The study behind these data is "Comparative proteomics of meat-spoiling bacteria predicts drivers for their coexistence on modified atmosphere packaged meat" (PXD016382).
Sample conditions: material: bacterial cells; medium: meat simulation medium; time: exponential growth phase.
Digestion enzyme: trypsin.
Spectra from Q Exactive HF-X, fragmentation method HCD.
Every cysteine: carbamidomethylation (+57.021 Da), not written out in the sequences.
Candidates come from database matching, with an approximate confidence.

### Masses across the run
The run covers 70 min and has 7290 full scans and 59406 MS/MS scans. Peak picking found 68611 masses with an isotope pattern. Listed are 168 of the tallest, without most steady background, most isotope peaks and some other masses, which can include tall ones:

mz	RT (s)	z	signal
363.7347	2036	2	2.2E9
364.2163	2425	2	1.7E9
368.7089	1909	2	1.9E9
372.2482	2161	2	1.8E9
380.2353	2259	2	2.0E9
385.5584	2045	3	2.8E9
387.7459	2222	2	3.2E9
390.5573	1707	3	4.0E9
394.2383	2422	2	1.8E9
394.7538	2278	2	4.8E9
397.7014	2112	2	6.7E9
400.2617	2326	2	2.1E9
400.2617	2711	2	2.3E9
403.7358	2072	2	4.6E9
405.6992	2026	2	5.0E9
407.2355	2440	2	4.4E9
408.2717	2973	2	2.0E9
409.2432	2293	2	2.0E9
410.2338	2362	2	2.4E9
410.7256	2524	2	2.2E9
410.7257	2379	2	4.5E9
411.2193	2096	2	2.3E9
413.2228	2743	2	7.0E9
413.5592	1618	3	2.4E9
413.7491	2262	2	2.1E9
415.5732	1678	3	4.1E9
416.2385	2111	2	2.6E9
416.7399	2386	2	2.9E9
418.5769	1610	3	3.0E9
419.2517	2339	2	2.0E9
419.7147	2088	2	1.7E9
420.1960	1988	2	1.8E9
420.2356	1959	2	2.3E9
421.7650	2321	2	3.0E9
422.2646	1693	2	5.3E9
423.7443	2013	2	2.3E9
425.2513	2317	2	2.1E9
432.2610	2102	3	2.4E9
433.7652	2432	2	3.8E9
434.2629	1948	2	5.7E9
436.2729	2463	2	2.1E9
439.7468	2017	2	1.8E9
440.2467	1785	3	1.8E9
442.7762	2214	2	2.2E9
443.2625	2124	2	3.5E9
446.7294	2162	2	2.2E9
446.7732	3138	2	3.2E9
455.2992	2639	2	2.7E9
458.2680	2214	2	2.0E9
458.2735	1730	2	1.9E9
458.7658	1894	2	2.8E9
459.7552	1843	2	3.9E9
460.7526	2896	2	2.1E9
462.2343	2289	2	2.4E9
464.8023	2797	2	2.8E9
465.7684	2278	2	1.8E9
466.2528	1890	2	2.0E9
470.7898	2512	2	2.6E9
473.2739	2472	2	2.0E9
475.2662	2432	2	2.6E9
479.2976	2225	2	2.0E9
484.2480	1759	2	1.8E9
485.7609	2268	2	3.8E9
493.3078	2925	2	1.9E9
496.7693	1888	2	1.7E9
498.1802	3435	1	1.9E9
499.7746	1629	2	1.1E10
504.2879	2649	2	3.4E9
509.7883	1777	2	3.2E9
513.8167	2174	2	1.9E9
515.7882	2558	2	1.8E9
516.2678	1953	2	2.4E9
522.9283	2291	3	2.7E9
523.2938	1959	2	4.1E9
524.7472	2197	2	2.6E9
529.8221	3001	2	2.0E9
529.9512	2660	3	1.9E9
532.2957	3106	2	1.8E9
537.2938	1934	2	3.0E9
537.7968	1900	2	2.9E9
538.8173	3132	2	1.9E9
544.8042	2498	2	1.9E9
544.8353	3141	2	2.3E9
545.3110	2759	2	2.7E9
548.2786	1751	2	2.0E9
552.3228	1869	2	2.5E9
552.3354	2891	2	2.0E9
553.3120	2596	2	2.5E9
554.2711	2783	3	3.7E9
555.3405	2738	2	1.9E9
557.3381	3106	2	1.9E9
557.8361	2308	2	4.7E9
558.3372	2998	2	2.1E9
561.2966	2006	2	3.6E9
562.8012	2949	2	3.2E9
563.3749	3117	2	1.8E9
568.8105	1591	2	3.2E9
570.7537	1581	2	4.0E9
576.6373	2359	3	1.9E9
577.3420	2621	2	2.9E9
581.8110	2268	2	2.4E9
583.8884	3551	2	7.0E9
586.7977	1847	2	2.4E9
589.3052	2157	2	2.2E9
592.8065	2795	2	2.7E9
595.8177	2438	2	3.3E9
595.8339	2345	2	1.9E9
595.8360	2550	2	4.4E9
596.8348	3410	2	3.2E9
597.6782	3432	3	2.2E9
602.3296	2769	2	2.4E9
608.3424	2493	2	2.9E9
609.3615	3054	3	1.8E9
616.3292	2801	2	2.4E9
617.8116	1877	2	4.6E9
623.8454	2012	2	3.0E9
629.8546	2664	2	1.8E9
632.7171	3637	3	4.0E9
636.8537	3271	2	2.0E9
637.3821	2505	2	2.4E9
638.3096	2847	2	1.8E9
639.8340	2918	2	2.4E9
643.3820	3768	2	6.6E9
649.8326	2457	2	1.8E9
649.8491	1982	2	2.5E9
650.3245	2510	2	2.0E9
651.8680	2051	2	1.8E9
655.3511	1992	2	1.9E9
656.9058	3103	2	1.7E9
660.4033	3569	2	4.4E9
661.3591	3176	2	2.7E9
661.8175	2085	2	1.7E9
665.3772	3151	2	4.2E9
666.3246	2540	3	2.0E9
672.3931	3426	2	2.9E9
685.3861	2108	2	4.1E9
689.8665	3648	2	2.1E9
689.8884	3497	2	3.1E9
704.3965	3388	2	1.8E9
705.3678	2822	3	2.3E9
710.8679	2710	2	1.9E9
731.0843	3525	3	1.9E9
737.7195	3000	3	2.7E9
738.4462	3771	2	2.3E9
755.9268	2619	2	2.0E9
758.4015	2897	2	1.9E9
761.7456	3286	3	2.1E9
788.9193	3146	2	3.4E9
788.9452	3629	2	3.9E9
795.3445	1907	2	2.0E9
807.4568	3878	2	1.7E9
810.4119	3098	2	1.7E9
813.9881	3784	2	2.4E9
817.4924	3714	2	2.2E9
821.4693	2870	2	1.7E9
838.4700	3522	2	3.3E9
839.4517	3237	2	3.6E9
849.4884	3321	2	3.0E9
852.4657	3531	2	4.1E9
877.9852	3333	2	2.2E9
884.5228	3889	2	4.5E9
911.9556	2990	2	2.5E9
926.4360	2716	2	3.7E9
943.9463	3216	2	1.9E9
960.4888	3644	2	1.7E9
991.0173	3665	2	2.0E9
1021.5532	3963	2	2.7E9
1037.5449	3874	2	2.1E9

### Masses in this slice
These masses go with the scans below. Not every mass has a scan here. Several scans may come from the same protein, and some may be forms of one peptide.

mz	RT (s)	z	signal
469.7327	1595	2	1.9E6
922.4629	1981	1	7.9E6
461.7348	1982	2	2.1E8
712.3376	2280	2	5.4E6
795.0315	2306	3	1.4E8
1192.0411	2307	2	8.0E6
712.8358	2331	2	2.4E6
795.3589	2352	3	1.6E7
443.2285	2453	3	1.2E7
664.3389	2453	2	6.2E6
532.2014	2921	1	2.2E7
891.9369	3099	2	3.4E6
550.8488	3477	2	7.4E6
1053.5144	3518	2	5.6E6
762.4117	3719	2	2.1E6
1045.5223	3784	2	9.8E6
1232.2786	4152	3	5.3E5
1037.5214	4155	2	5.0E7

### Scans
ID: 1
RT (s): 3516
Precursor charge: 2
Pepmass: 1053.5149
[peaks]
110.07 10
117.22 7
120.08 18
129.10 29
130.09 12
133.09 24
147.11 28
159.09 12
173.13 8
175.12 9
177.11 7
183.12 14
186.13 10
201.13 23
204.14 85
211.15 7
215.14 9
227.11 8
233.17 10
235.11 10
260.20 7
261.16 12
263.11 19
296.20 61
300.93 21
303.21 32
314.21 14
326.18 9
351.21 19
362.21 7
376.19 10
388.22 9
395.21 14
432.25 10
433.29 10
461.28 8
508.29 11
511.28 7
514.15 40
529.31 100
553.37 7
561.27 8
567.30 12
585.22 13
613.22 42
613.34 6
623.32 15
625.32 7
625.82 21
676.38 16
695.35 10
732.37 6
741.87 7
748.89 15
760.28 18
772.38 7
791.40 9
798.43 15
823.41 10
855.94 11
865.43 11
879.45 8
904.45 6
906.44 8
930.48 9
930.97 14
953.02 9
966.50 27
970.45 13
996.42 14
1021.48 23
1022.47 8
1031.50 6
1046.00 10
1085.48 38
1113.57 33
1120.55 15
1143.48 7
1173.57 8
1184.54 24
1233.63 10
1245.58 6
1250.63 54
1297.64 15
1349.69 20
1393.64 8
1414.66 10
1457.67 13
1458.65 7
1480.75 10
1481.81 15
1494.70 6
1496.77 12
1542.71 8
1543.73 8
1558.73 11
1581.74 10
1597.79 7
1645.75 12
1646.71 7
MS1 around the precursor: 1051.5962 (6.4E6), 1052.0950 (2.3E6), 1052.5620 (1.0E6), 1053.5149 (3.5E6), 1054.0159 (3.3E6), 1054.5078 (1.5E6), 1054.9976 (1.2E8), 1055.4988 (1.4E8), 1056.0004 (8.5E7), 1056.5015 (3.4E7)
Putative peptide: VTIFSTCLVDM[Oxidation]M[Oxidation]FPEVGK (confidence 0.99)
From: Iron-sulfur oxidase component (lutA, A0A1D2K8Z4)
Explained peaks: 120.08 (Imm-F), 129.10 (y1-H2O), 130.09 (y1-NH3), 147.11 (y1), 173.13 (a2), 183.12 (b2-H2O), 186.13 (y2-H2O), 201.13 (b2), 204.14 (y2), 296.20 (b3-H2O), 303.21 (y3), 314.21 (b3), 326.18 (int. PEV), 362.21 (int. TIF), 432.25 (y4), 433.29 (a4), 461.28 (b4), 529.31 (y5), 676.38 (y6), 823.41 (y7), 970.45 (y8), 1021.48 (y9-CH4SO), 1085.48 (y9), 1120.55 (y10-CH4SO), 1184.54 (y10), 1297.64 (y11), 1457.67 (y12), 1558.73 (y13), 1645.75 (y14)

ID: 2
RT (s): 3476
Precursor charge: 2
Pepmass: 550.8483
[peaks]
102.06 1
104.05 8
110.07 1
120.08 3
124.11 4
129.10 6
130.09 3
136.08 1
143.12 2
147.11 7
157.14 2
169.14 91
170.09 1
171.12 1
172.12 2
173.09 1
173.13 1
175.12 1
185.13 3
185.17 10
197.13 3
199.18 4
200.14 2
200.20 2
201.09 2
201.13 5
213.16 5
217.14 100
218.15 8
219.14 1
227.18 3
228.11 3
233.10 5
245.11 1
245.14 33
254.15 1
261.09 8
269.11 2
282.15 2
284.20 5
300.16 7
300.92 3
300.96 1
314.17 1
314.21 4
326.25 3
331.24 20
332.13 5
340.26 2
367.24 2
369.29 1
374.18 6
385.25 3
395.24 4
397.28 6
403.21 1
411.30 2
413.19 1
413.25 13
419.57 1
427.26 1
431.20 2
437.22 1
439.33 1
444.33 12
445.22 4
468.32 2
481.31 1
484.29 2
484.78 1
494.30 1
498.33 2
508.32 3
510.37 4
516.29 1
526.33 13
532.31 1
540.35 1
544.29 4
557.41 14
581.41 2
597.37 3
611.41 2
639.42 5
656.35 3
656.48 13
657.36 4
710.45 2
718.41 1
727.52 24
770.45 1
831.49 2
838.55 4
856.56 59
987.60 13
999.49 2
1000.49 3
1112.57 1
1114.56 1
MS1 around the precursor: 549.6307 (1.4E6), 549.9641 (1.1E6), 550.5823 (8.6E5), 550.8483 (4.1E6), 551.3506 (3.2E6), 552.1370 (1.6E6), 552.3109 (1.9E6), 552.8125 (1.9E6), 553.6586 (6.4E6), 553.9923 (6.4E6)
Putative peptide: LMEAVLILAK (confidence 0.99)
From: Ribosomal-protein-alanine N-acetyltransferase (rimI, A0A1D2JQZ4)
Explained peaks: 102.06 (Imm-E), 104.05 (Imm-M), 129.10 (y1-H2O), 130.09 (y1-NH3), 143.12 (int. AV-CO), 147.11 (y1), 157.14 (int. LA-CO), 171.12 (int. AV), 173.09 (int. EA-CO), 185.13 (int. LA), 185.17 (int. VL-CO), 199.18 (int. LI-CO), 200.14 (y2-H2O), 201.09 (int. EA), 201.13 (y2-NH3), 213.16 (int. VL), 217.14 (a2), 227.18 (int. LI), 233.10 (int. ME-CO), 245.14 (b2), 261.09 (int. ME), 282.15 (int. EAV-H2O), 284.20 (int. AVL), 300.16 (int. EAV), 314.21 (y3-NH3), 326.25 (int. VLI), 331.24 (y3), 332.13 (int. MEA), 340.26 (int. LIL), 374.18 (b3), 397.28 (int. AVLI), 411.30 (int. LILA), 413.25 (int. EAVL), 431.20 (int. MEAV), 439.33 (int. VLIL), 444.33 (y4), 445.22 (b4), 494.30 (y9²⁺), 516.29 (a5), 544.29 (b5), 557.41 (y5), 656.48 (y6), 727.52 (y7), 770.45 (b7), 838.55 (y8-H2O), 856.56 (y8), 987.60 (y9)

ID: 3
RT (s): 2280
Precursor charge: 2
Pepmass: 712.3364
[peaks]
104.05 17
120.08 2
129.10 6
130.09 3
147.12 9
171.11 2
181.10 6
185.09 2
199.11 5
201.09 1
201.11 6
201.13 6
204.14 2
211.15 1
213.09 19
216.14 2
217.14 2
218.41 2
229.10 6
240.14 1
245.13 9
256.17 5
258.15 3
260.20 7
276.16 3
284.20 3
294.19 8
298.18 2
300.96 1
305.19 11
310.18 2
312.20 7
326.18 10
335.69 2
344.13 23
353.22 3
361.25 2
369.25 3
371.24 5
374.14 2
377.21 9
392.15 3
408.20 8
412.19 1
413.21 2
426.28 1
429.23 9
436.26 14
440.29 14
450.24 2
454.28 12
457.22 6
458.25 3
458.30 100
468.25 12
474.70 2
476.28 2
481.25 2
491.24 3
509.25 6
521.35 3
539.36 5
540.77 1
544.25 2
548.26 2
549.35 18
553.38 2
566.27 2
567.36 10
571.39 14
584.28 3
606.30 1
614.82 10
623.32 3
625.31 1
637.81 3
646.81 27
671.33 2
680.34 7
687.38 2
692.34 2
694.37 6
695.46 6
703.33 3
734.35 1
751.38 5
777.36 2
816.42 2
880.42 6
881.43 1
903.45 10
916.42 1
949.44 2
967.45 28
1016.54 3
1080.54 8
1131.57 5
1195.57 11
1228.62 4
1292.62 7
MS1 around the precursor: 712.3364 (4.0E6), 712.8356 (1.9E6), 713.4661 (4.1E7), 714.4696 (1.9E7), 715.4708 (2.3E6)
Putative peptide: MPDISEQM[Oxidation]VTEK (confidence 0.99)
From: Iron-sulfur oxidase component (lutA, A0A1D2K8Z4)
Explained peaks: 104.05 (Imm-M), 129.10 (y1-H2O), 130.09 (y1-NH3), 147.12 (y1), 201.11 (a2), 229.10 (b2), 258.15 (y2-H2O), 276.16 (y2), 326.18 (int. PDI), 344.13 (b3), 377.21 (y3), 413.21 (int. PDIS), 429.23 (a4), 457.22 (b4), 476.28 (y4), 540.77 (y9²⁺), 544.25 (b5), 614.82 (y11-CH4SO²⁺), 623.32 (y5), 637.81 (y11-H2O²⁺), 646.81 (y11²⁺), 680.34 (prec-CH4SO²⁺), 687.38 (y6-CH4SO), 703.33 (prec-H2O²⁺), 734.35 (y6-NH3), 751.38 (y6), 816.42 (y7-CH4SO), 880.42 (y7), 903.45 (y8-CH4SO), 949.44 (y8-H2O), 967.45 (y8), 1016.54 (y9-CH4SO), 1080.54 (y9), 1131.57 (y10-CH4SO), 1195.57 (y10), 1228.62 (y11-CH4SO), 1292.62 (y11)

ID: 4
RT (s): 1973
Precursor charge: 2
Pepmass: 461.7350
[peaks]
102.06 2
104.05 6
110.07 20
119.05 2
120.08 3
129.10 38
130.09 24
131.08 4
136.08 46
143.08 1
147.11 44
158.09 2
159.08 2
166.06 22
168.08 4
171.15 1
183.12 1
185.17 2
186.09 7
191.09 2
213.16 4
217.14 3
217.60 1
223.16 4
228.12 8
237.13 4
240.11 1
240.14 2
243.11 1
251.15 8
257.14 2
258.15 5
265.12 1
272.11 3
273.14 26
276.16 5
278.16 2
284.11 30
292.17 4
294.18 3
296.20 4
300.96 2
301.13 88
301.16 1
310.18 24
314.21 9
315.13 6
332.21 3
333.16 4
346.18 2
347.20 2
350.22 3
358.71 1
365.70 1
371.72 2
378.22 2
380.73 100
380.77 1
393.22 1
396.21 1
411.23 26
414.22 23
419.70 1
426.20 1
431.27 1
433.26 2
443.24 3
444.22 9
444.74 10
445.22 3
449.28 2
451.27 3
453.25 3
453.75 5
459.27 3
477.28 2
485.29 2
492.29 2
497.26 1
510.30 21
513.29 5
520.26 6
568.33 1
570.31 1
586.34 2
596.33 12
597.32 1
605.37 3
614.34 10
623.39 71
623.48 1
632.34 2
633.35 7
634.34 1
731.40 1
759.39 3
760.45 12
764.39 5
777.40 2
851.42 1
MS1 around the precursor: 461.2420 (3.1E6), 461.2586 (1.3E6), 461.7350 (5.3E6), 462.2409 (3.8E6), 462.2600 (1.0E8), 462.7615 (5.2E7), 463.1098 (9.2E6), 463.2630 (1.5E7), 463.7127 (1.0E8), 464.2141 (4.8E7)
Putative peptide: ASMINQMK (confidence 0.90)
From: Iron-sulfur oxidase component (lutA, A0A1D2K8Z4)
Explained peaks: 104.05 (Imm-M), 129.10 (y1-H2O), 130.09 (y1-NH3), 131.08 (a2), 147.11 (y1), 159.08 (b2), 272.11 (b3-H2O), 278.16 (y2), 426.20 (y7²⁺), 520.26 (y4), 633.35 (y5), 764.39 (y6), 851.42 (y7)

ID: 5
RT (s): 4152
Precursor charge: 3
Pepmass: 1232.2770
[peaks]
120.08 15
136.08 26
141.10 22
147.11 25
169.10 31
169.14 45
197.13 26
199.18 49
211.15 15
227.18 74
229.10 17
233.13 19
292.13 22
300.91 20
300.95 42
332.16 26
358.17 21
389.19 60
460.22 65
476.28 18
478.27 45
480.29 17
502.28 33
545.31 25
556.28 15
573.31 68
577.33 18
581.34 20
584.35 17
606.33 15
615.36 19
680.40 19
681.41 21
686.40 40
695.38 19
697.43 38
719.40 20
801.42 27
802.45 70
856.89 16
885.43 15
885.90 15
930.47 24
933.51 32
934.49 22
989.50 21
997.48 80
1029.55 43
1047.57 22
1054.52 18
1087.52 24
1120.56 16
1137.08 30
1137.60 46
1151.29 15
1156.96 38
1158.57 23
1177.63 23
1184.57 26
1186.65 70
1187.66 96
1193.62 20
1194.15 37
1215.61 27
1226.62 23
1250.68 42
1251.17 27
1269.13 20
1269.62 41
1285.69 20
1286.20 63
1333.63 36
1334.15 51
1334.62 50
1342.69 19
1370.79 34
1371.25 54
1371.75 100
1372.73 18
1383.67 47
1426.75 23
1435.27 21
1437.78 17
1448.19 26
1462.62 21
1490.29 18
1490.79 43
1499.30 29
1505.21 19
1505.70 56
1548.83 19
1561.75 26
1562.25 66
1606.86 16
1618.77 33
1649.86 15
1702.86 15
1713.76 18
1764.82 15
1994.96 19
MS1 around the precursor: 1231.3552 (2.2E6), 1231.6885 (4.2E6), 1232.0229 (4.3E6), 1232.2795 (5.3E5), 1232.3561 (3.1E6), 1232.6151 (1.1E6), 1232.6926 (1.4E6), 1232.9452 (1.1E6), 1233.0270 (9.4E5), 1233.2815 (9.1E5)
Putative peptide: APYQLLDEVEGLEMIPLAHIENCCGFGGTFSVK (confidence 0.99)
From: Iron-sulfur oxidase component (lutA, A0A1D2K8Z4)
Explained peaks: 120.08 (Imm-F), 136.08 (Imm-Y), 141.10 (a2), 147.11 (y1), 169.10 (b2), 332.16 (b3), 389.19 (int. PYQ), 460.22 (b4), 480.29 (y4), 502.28 (int. PYQL), 556.28 (b5-NH3), 573.31 (b5), 581.34 (y5), 615.36 (int. PYQLL), 686.40 (b6), 695.38 (y7), 801.42 (b7), 856.89 (y15²⁺), 930.47 (b8), 997.48 (y18²⁺), 1029.55 (b9), 1158.57 (b10), 1215.61 (b11), 1226.62 (prec-NH3³⁺), 1269.13 (y23²⁺), 1269.62 (y23²⁺ M+1), 1333.63 (y24²⁺), 1462.62 (y13), 1505.21 (y27²⁺), 1505.70 (y27²⁺ M+1), 1561.75 (y28²⁺), 1562.25 (y28²⁺ M+1)

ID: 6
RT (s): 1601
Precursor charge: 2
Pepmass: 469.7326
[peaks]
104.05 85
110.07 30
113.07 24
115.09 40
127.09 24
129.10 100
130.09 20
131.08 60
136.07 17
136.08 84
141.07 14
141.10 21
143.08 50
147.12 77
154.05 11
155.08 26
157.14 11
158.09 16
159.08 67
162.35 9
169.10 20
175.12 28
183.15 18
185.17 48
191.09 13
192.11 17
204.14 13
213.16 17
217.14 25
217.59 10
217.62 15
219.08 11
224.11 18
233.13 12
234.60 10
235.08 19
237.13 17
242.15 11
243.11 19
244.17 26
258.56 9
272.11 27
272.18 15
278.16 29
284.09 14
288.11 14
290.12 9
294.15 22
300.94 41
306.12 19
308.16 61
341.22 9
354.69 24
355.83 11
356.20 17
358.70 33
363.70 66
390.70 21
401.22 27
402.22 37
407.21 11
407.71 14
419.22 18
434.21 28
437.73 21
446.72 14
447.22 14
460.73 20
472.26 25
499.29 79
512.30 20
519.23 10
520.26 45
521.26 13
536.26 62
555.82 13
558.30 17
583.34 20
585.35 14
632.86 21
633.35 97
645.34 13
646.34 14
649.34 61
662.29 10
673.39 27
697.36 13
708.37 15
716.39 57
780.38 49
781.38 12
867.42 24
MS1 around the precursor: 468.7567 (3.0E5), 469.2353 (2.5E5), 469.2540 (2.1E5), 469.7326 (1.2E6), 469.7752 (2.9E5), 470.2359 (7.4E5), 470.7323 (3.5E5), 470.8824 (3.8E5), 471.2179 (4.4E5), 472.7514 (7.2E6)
Against scan 4, the neutral mass is about 16.00 Da heavier. The peaks in common include that scan's b2 and y1. Shifted by that mass: scan 4's y2 to 294.15, y4 to 536.26, y5 to 649.34, y6 to 780.38, y7 to 867.42.
Putative peptide: ASMINQM[Oxidation]K (confidence 0.85) / ASM[Oxidation]INQMK (confidence 0.10)
The site of the modification is ambiguous.
From: Iron-sulfur oxidase component (lutA, A0A1D2K8Z4)
Explained peaks (first sequence): 104.05 (Imm-M), 129.10 (y1-H2O), 130.09 (y1-NH3), 131.08 (a2), 141.07 (b2-H2O), 147.12 (y1), 159.08 (b2), 272.11 (b3-H2O), 290.12 (b3), 294.15 (y2), 356.20 (int. INQ), 358.70 (y6-CH4SO²⁺), 390.70 (y6²⁺), 402.22 (y7-CH4SO²⁺), 434.21 (y7²⁺), 437.73 (prec-CH4SO²⁺), 460.73 (prec-H2O²⁺), 472.26 (y4-CH4SO), 519.23 (y4-NH3), 536.26 (y4), 585.35 (y5-CH4SO), 649.34 (y5), 716.39 (y6-CH4SO), 780.38 (y6), 867.42 (y7)

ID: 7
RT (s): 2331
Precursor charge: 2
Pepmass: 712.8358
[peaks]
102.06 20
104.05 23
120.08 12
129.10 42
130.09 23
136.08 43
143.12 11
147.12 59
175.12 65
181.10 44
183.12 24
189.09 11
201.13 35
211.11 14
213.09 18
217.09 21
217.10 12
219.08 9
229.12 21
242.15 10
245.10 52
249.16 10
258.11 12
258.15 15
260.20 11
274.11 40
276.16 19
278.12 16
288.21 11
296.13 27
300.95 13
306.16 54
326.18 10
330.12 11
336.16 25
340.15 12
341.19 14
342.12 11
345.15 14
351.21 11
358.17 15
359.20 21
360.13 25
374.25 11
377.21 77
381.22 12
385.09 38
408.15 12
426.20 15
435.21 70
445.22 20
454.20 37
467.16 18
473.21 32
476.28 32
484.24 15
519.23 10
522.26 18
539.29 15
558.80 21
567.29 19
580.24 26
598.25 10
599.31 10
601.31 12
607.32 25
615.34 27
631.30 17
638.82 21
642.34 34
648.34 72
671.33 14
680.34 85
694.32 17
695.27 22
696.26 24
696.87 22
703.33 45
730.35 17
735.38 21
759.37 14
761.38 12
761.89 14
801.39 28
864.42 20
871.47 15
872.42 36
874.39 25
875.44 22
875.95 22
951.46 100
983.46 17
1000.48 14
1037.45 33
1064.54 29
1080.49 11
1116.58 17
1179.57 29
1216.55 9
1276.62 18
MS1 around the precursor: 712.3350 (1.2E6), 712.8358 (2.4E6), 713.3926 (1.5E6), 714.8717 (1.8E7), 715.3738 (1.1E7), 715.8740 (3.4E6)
Putative peptide: M[Oxidation]PDISEQMVTEK with an M+1 precursor (confidence 0.99)
From: Iron-sulfur oxidase component (lutA, A0A1D2K8Z4)
Explained peaks: 102.06 (Imm-E), 104.05 (Imm-M), 129.10 (y1-H2O), 130.09 (y1-NH3), 147.12 (y1), 181.10 (b2-CH4SO), 217.10 (a2), 245.10 (b2), 258.15 (y2-H2O), 276.16 (y2), 296.13 (b3-CH4SO), 326.18 (int. PDI), 342.12 (b3-H2O), 345.15 (int. SEQ), 360.13 (b3), 377.21 (y3), 445.22 (a4), 473.21 (b4), 476.28 (y4), 607.32 (y5), 638.82 (y11²⁺), 680.34 (prec-CH4SO²⁺), 703.33 (prec-H2O²⁺), 735.38 (y6), 864.42 (y7), 951.46 (y8), 1064.54 (y9), 1179.57 (y10), 1276.62 (y11)

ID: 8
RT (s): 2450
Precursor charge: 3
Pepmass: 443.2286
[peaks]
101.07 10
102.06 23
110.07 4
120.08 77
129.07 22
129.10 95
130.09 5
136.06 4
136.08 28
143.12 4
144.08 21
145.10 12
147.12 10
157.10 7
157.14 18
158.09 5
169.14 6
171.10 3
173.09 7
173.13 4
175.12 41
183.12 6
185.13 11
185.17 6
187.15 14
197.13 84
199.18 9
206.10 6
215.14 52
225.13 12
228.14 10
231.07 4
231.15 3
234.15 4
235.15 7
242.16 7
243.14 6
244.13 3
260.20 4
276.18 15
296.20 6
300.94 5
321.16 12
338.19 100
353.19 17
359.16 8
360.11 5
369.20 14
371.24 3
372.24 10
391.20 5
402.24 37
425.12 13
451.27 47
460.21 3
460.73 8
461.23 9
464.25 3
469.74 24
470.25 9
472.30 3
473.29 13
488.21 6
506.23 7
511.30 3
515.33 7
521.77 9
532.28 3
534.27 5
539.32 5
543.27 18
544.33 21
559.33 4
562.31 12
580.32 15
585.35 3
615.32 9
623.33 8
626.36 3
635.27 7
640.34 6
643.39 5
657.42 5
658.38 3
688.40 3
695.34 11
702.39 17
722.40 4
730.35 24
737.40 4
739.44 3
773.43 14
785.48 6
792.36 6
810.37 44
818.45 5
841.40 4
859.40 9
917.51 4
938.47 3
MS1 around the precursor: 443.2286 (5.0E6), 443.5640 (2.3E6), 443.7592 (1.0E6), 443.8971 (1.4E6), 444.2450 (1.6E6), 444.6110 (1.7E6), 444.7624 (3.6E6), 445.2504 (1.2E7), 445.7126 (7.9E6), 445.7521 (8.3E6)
Putative peptide: EIFKDDEIYR (confidence 0.99)
From: Iron-sulfur oxidase component (lutA, A0A1D2K8Z4)
Explained peaks: 102.06 (a1), 120.08 (Imm-F), 136.08 (Imm-Y), 158.09 (y1-NH3), 175.12 (y1), 215.14 (a2), 225.13 (b2-H2O), 231.07 (int. DD), 243.14 (b2), 244.13 (int. KD), 276.18 (int. FK), 321.16 (y2-NH3), 338.19 (y2), 359.16 (int. KDD), 360.11 (int. DDE), 391.20 (int. FKD), 451.27 (y3), 460.73 (y7-H2O²⁺), 461.23 (y7-NH3²⁺), 469.74 (y7²⁺), 488.21 (int. KDDE), 506.23 (int. FKDD), 534.27 (y8-H2O²⁺), 543.27 (y8²⁺), 562.31 (y4-H2O), 580.32 (y4), 615.32 (b5-H2O), 695.34 (y5), 730.35 (b6-H2O), 792.36 (y6-H2O), 810.37 (y6), 859.40 (b7-H2O), 938.47 (y7)

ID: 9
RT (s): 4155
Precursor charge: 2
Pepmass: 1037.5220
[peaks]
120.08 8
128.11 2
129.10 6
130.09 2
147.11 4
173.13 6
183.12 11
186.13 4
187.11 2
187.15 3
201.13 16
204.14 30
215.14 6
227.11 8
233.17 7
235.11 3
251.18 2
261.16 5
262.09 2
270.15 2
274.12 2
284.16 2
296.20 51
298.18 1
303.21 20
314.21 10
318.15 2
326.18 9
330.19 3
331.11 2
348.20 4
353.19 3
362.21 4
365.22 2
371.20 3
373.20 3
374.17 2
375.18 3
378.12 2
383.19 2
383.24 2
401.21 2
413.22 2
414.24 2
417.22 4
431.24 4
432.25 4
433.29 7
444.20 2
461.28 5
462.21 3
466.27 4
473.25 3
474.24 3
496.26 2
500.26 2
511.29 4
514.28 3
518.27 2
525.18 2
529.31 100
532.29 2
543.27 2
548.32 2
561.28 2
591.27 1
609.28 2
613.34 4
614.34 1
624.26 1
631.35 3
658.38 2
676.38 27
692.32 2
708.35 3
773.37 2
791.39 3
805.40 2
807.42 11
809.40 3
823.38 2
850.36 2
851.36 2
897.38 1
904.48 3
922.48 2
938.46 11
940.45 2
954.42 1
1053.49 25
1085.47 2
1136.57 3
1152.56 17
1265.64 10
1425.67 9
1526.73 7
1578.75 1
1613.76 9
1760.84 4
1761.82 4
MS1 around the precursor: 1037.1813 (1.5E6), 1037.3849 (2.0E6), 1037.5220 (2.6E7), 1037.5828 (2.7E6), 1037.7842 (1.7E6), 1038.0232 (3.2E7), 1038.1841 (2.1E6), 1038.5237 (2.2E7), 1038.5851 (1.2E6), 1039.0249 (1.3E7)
Against scan 1, this peptide measures about 31.99 Da lighter. Recurring here: scan 1's b3, b4, y1, y2, y3, y4, y5 and y6. Moved by the same mass: scan 1's y8 to 938.46, y9 to 1053.49, y10 to 1152.56, y11 to 1265.64, y12 to 1425.67.
Putative peptide: VTIFSTCLVDMMFPEVGK (confidence 0.99)
From: Iron-sulfur oxidase component (lutA, A0A1D2K8Z4)
Explained peaks: 120.08 (Imm-F), 129.10 (y1-H2O), 130.09 (y1-NH3), 147.11 (y1), 173.13 (a2), 183.12 (b2-H2O), 186.13 (y2-H2O), 187.11 (y2-NH3), 187.15 (int. TI-CO), 201.13 (b2), 204.14 (y2), 215.14 (int. TI), 227.11 (int. PE), 233.17 (int. IF-CO), 235.11 (int. FS), 261.16 (int. IF), 262.09 (int. TC), 274.12 (int. CL), 296.20 (b3-H2O), 303.21 (y3), 314.21 (b3), 326.18 (int. PEV), 330.19 (int. IFS-H2O), 348.20 (int. IFS), 362.21 (int. TIF), 373.20 (int. CLV), 375.18 (int. TCL), 378.12 (int. DMM), 414.24 (y4-H2O), 432.25 (y4), 433.29 (a4), 461.28 (b4), 462.21 (int. STCL), 473.25 (int. FPEV), 474.24 (int. TCLV), 511.29 (y5-H2O), 529.31 (y5), 548.32 (b5), 631.35 (b6-H2O), 676.38 (y6), 791.39 (b7-H2O), 807.42 (y7), 809.40 (b7), 904.48 (b8-H2O), 922.48 (b8), 938.46 (y8), 1053.49 (y9), 1136.57 (b10), 1152.56 (y10), 1265.64 (y11), 1425.67 (y12), 1526.73 (y13), 1613.76 (y14), 1760.84 (y15)

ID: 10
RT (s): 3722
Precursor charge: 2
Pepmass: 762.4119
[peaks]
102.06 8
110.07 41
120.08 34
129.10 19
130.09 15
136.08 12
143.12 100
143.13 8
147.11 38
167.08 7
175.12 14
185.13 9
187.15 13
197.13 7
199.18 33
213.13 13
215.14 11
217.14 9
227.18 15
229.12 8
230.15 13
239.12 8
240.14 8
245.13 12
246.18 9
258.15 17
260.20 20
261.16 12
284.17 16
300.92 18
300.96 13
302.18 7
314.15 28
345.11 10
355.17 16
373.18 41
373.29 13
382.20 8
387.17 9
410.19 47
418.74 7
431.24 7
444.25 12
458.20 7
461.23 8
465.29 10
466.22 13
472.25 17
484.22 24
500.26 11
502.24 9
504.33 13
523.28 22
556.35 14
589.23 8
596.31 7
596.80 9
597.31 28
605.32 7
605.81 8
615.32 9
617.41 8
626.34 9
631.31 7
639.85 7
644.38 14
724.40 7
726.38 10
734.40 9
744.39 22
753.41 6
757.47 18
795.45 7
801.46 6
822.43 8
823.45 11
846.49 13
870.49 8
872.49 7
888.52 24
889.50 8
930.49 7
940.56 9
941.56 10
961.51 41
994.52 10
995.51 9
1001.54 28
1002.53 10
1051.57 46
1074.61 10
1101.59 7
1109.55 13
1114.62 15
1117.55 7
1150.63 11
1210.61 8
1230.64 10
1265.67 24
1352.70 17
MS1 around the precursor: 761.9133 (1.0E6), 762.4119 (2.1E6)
Putative peptide: [Formyl]-IMHIAEVLNNDVK (confidence 0.85) / other (confidence 0.15)
From: Iron-sulfur oxidase component (lutA, A0A1D2K8Z4)
Explained peaks: 102.06 (Imm-E), 110.07 (Imm-H), 129.10 (y1-H2O), 130.09 (y1-NH3), 147.11 (y1), 245.13 (a2), 246.18 (y2), 382.20 (a3), 410.19 (b3), 523.28 (b4), 626.34 (y11²⁺), 631.31 (b11-NH3²⁺), 753.41 (prec-H2O²⁺), 801.46 (y7), 822.43 (b7), 930.49 (y8), 1001.54 (y9), 1114.62 (y10)

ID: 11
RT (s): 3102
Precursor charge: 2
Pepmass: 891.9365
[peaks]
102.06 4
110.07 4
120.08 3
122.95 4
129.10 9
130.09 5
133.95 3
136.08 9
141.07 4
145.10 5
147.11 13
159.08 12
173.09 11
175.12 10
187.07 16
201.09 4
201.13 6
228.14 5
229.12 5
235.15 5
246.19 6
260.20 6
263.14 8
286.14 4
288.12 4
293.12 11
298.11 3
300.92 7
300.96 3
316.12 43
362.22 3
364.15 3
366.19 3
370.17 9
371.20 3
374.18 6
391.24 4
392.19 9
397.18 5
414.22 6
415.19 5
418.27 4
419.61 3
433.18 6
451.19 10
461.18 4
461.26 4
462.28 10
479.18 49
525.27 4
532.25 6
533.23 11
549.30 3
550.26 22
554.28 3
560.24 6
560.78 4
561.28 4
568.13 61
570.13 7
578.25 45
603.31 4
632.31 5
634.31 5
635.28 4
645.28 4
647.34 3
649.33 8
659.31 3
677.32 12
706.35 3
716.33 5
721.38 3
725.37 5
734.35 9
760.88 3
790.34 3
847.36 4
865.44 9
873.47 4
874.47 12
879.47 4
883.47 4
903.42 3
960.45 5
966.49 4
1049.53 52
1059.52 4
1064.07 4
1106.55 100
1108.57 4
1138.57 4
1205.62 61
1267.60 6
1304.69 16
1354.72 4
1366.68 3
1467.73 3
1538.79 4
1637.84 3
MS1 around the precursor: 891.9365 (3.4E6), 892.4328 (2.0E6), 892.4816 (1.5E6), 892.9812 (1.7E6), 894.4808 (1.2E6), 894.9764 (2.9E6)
Putative peptide: N[Deamidated]AEYVVGPSGSCVAMLK (confidence 0.99)
From: Iron-sulfur oxidase component (lutA, A0A1D2K8Z4)
Explained peaks: 102.06 (Imm-E), 129.10 (y1-H2O), 130.09 (y1-NH3), 136.08 (Imm-Y), 147.11 (y1), 159.08 (a2), 173.09 (int. AE-CO), 187.07 (b2), 201.09 (int. AE), 235.15 (int. YV-CO), 260.20 (y2), 263.14 (int. YV), 288.12 (a3), 293.12 (int. EY), 298.11 (b3-H2O), 316.12 (b3), 364.15 (int. AEY), 374.18 (int. EYV-H2O), 391.24 (y3), 392.19 (int. EYV), 451.19 (a4), 461.18 (b4-H2O), 462.28 (y4), 479.18 (b4), 525.27 (y10²⁺), 550.26 (a5), 560.24 (b5-H2O), 578.25 (b5), 603.31 (y12²⁺), 649.33 (a6), 659.31 (b6-H2O), 677.32 (b6), 706.35 (a7), 716.33 (b7-H2O), 721.38 (y6), 734.35 (b7), 865.44 (y8), 1049.53 (y10), 1106.55 (y11), 1205.62 (y12), 1304.69 (y13)

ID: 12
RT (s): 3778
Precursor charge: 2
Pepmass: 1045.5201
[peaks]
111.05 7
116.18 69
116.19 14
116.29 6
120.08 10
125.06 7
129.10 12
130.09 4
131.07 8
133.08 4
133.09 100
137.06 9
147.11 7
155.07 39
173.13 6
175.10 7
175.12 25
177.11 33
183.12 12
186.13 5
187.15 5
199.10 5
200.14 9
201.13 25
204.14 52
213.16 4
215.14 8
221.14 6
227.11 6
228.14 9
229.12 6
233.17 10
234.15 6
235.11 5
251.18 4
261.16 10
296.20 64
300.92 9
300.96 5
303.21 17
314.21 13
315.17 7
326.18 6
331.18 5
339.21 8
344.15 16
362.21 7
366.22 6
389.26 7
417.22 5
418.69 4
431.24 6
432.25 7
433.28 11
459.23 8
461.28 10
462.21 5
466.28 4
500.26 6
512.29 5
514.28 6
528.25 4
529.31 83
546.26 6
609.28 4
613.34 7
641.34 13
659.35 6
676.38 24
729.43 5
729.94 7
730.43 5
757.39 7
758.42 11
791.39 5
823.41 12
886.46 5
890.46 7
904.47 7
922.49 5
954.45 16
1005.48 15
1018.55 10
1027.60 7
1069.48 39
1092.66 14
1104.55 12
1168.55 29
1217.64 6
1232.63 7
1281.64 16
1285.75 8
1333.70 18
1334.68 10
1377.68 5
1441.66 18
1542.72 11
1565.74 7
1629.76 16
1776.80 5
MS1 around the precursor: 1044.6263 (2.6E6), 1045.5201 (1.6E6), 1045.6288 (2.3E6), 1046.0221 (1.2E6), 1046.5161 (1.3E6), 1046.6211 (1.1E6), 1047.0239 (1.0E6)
Compared with scan 1, this peptide measures about 15.99 Da lighter. Recurring here: that scan's b4, y1, y2, y3, y4, y5, y6 and y7. Shifted by that mass: scan 1's y8 to 954.45, y9 to 1069.48, y10 to 1168.55, y11 to 1281.64, y12 to 1441.66.
Putative peptide: VTIFSTCLVDMM[Oxidation]FPEVGK (confidence 0.95)
From: Iron-sulfur oxidase component (lutA, A0A1D2K8Z4)
Explained peaks: 120.08 (Imm-F), 129.10 (y1-H2O), 130.09 (y1-NH3), 147.11 (y1), 173.13 (a2), 183.12 (b2-H2O), 186.13 (y2-H2O), 187.15 (int. TI-CO), 201.13 (b2), 204.14 (y2), 213.16 (int. LV), 215.14 (int. TI), 227.11 (int. PE), 233.17 (int. IF-CO), 235.11 (int. FS), 261.16 (int. IF), 296.20 (b3-H2O), 303.21 (y3), 314.21 (b3), 326.18 (int. PEV), 362.21 (int. TIF), 432.25 (y4), 433.28 (a4), 461.28 (b4), 462.21 (int. STCL), 529.31 (y5), 659.35 (y6-NH3), 676.38 (y6), 791.39 (b7-H2O), 823.41 (y7), 890.46 (y8-CH4SO), 904.47 (b8-H2O), 922.49 (b8), 954.45 (y8), 1005.48 (y9-CH4SO), 1069.48 (y9), 1104.55 (y10-CH4SO), 1168.55 (y10), 1217.64 (y11-CH4SO), 1281.64 (y11), 1441.66 (y12), 1542.72 (y13), 1629.76 (y14)
Probably co-isolated: DIDLSNVTDVSDQWILTR (2+, m/z 1045.54): 175.12 (y1), 229.12 (b2), 344.15 (b3), 389.26 (y3), 1018.55 (y8), 1333.70 (y11)

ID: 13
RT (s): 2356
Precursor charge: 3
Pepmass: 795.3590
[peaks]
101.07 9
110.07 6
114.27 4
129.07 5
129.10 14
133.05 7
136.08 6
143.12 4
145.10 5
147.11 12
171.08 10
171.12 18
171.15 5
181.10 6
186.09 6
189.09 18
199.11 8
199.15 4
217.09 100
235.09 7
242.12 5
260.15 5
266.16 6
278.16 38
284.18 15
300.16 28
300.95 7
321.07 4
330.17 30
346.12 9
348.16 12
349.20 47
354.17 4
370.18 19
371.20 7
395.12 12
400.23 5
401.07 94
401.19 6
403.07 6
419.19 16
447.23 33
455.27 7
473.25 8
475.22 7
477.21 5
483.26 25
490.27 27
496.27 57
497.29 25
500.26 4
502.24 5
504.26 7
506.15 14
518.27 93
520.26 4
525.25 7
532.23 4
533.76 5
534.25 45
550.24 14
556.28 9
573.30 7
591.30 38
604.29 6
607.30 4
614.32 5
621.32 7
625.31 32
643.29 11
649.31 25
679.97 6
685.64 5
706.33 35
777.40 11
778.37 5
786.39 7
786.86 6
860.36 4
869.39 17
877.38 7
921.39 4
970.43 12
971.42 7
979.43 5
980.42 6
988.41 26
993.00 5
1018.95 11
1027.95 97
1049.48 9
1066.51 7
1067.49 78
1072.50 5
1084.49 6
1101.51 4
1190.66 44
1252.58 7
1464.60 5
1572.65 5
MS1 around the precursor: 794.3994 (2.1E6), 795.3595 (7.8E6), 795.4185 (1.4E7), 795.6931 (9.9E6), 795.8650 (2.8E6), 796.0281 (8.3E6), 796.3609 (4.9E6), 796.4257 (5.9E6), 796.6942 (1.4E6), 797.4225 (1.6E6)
Putative peptide: TDLPGSQICCGQPTYN[Deamidated]SGYHK (confidence 0.99)
From: Iron-sulfur oxidase component (lutA, A0A1D2K8Z4)
Explained peaks: 101.07 (Imm-Q), 110.07 (Imm-H), 129.10 (y1-H2O), 133.05 (Imm-C(cam)), 136.08 (Imm-Y), 147.11 (y1), 189.09 (a2), 217.09 (b2), 242.12 (int. PGS), 266.16 (y2-H2O), 284.18 (y2), 330.17 (b3), 346.12 (int. CGQ), 370.18 (int. PGSQ), 477.21 (y8-NH3²⁺), 483.26 (int. PGSQI), 504.26 (y4), 506.15 (int. CCGQ), 525.25 (y9-H2O²⁺), 534.25 (y9²⁺), 591.30 (y5), 643.29 (int. PGSQIC), 685.64 (y18³⁺), 706.33 (y6), 869.39 (y7), 970.43 (y8), 979.43 (y17²⁺), 1018.95 (y18-H2O²⁺), 1027.95 (y18²⁺), 1049.48 (y9-H2O), 1067.49 (y9), 1084.49 (y19²⁺), 1252.58 (y11), 1572.65 (y13)

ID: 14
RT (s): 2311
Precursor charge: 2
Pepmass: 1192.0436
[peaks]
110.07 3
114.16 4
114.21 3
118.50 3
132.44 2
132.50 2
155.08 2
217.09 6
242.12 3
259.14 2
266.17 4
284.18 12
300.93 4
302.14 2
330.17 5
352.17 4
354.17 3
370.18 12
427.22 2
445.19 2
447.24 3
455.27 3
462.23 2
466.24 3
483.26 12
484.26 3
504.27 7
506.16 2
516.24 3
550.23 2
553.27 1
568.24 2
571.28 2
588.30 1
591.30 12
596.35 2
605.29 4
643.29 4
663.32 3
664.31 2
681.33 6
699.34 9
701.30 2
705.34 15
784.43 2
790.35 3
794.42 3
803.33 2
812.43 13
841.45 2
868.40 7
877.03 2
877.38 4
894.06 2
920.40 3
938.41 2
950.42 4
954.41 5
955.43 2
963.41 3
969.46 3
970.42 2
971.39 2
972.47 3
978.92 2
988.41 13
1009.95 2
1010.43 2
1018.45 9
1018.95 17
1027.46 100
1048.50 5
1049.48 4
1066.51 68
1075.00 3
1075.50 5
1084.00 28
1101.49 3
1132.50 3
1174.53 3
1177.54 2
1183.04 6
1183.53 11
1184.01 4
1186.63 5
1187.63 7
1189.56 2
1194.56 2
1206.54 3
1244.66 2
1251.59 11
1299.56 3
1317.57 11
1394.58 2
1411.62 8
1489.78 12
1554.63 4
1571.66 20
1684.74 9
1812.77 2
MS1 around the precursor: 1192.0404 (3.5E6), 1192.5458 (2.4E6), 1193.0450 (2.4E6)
Compared with scan 13, the neutral mass is about 0.98 Da lighter. Shared peaks include that scan's b2, b3, y2, y4 and y5. Moved by the same mass: that scan's y6 to 705.34, y7 to 868.40, y8 to 969.46, y9 to 1066.51, y11 to 1251.59.
Putative peptide: TDLPGSQICCGQPTYNSGYHK (confidence 0.99)
From: Iron-sulfur oxidase component (lutA, A0A1D2K8Z4)
Explained peaks: 110.07 (Imm-H), 155.08 (int. PG), 217.09 (b2), 242.12 (int. PGS), 266.17 (y2-H2O), 284.18 (y2), 330.17 (b3), 370.18 (int. PGSQ), 427.22 (b4), 447.24 (y3), 466.24 (b5-H2O), 483.26 (int. PGSQI), 504.27 (y4), 506.16 (int. CCGQ), 553.27 (b6-H2O), 571.28 (b6), 591.30 (y5), 643.29 (int. PGSQIC), 681.33 (b7-H2O), 699.34 (b7), 705.34 (y6), 784.43 (a8), 794.42 (b8-H2O), 812.43 (b8), 868.40 (y7), 950.42 (y16²⁺), 955.43 (b9-NH3), 969.46 (y8), 970.42 (y17-NH3²⁺), 972.47 (b9), 978.92 (y17²⁺), 1018.45 (y18-H2O²⁺), 1018.95 (y18-NH3²⁺), 1027.46 (y18²⁺), 1048.50 (y9-H2O), 1049.48 (y9-NH3), 1066.51 (y9), 1075.00 (y19-H2O²⁺), 1075.50 (y19-NH3²⁺), 1084.00 (y19²⁺), 1132.50 (b10), 1177.54 (y10-NH3), 1183.04 (prec-H2O²⁺), 1183.53 (prec-NH3²⁺), 1194.56 (y10), 1251.59 (y11), 1299.56 (b12-H2O), 1317.57 (b12), 1411.62 (y12), 1554.63 (y13-NH3), 1571.66 (y13), 1684.74 (y14)

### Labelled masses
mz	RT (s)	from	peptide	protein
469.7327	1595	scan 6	ASMINQM[Oxidation]K (site uncertain)	lutA
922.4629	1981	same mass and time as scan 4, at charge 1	ASMINQMK	lutA
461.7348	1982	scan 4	ASMINQMK	lutA
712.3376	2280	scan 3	MPDISEQM[Oxidation]VTEK	lutA
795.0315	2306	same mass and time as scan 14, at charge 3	TDLPGSQICCGQPTYNSGYHK	lutA
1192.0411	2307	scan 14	TDLPGSQICCGQPTYNSGYHK	lutA
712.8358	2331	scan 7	M[Oxidation]PDISEQMVTEK with an M+1 precursor	lutA
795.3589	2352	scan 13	TDLPGSQICCGQPTYN[Deamidated]SGYHK	lutA
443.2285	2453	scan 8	EIFKDDEIYR	lutA
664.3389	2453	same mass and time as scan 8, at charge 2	EIFKDDEIYR	lutA
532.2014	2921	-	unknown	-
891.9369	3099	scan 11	N[Deamidated]AEYVVGPSGSCVAMLK	lutA
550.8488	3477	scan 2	LMEAVLILAK	rimI
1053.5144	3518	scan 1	VTIFSTCLVDM[Oxidation]M[Oxidation]FPEVGK	lutA
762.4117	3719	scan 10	[Formyl]-IMHIAEVLNNDVK	lutA
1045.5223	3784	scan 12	VTIFSTCLVDMM[Oxidation]FPEVGK	lutA
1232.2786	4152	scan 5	APYQLLDEVEGLEMIPLAHIENCCGFGGTFSVK	lutA
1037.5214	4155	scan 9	VTIFSTCLVDMMFPEVGK	lutA

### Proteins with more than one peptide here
- Scans 1, 3, 4, 5, 6, 7, 8, 9, 10, 11, 12, 13 and 14: 8 peptides of Iron-sulfur oxidase component (lutA, A0A1D2K8Z4). These scans cover residues 3-20, 33-53, 57-64, 68-84, 88-97, 148-192 and 228-240 of its 243 residues.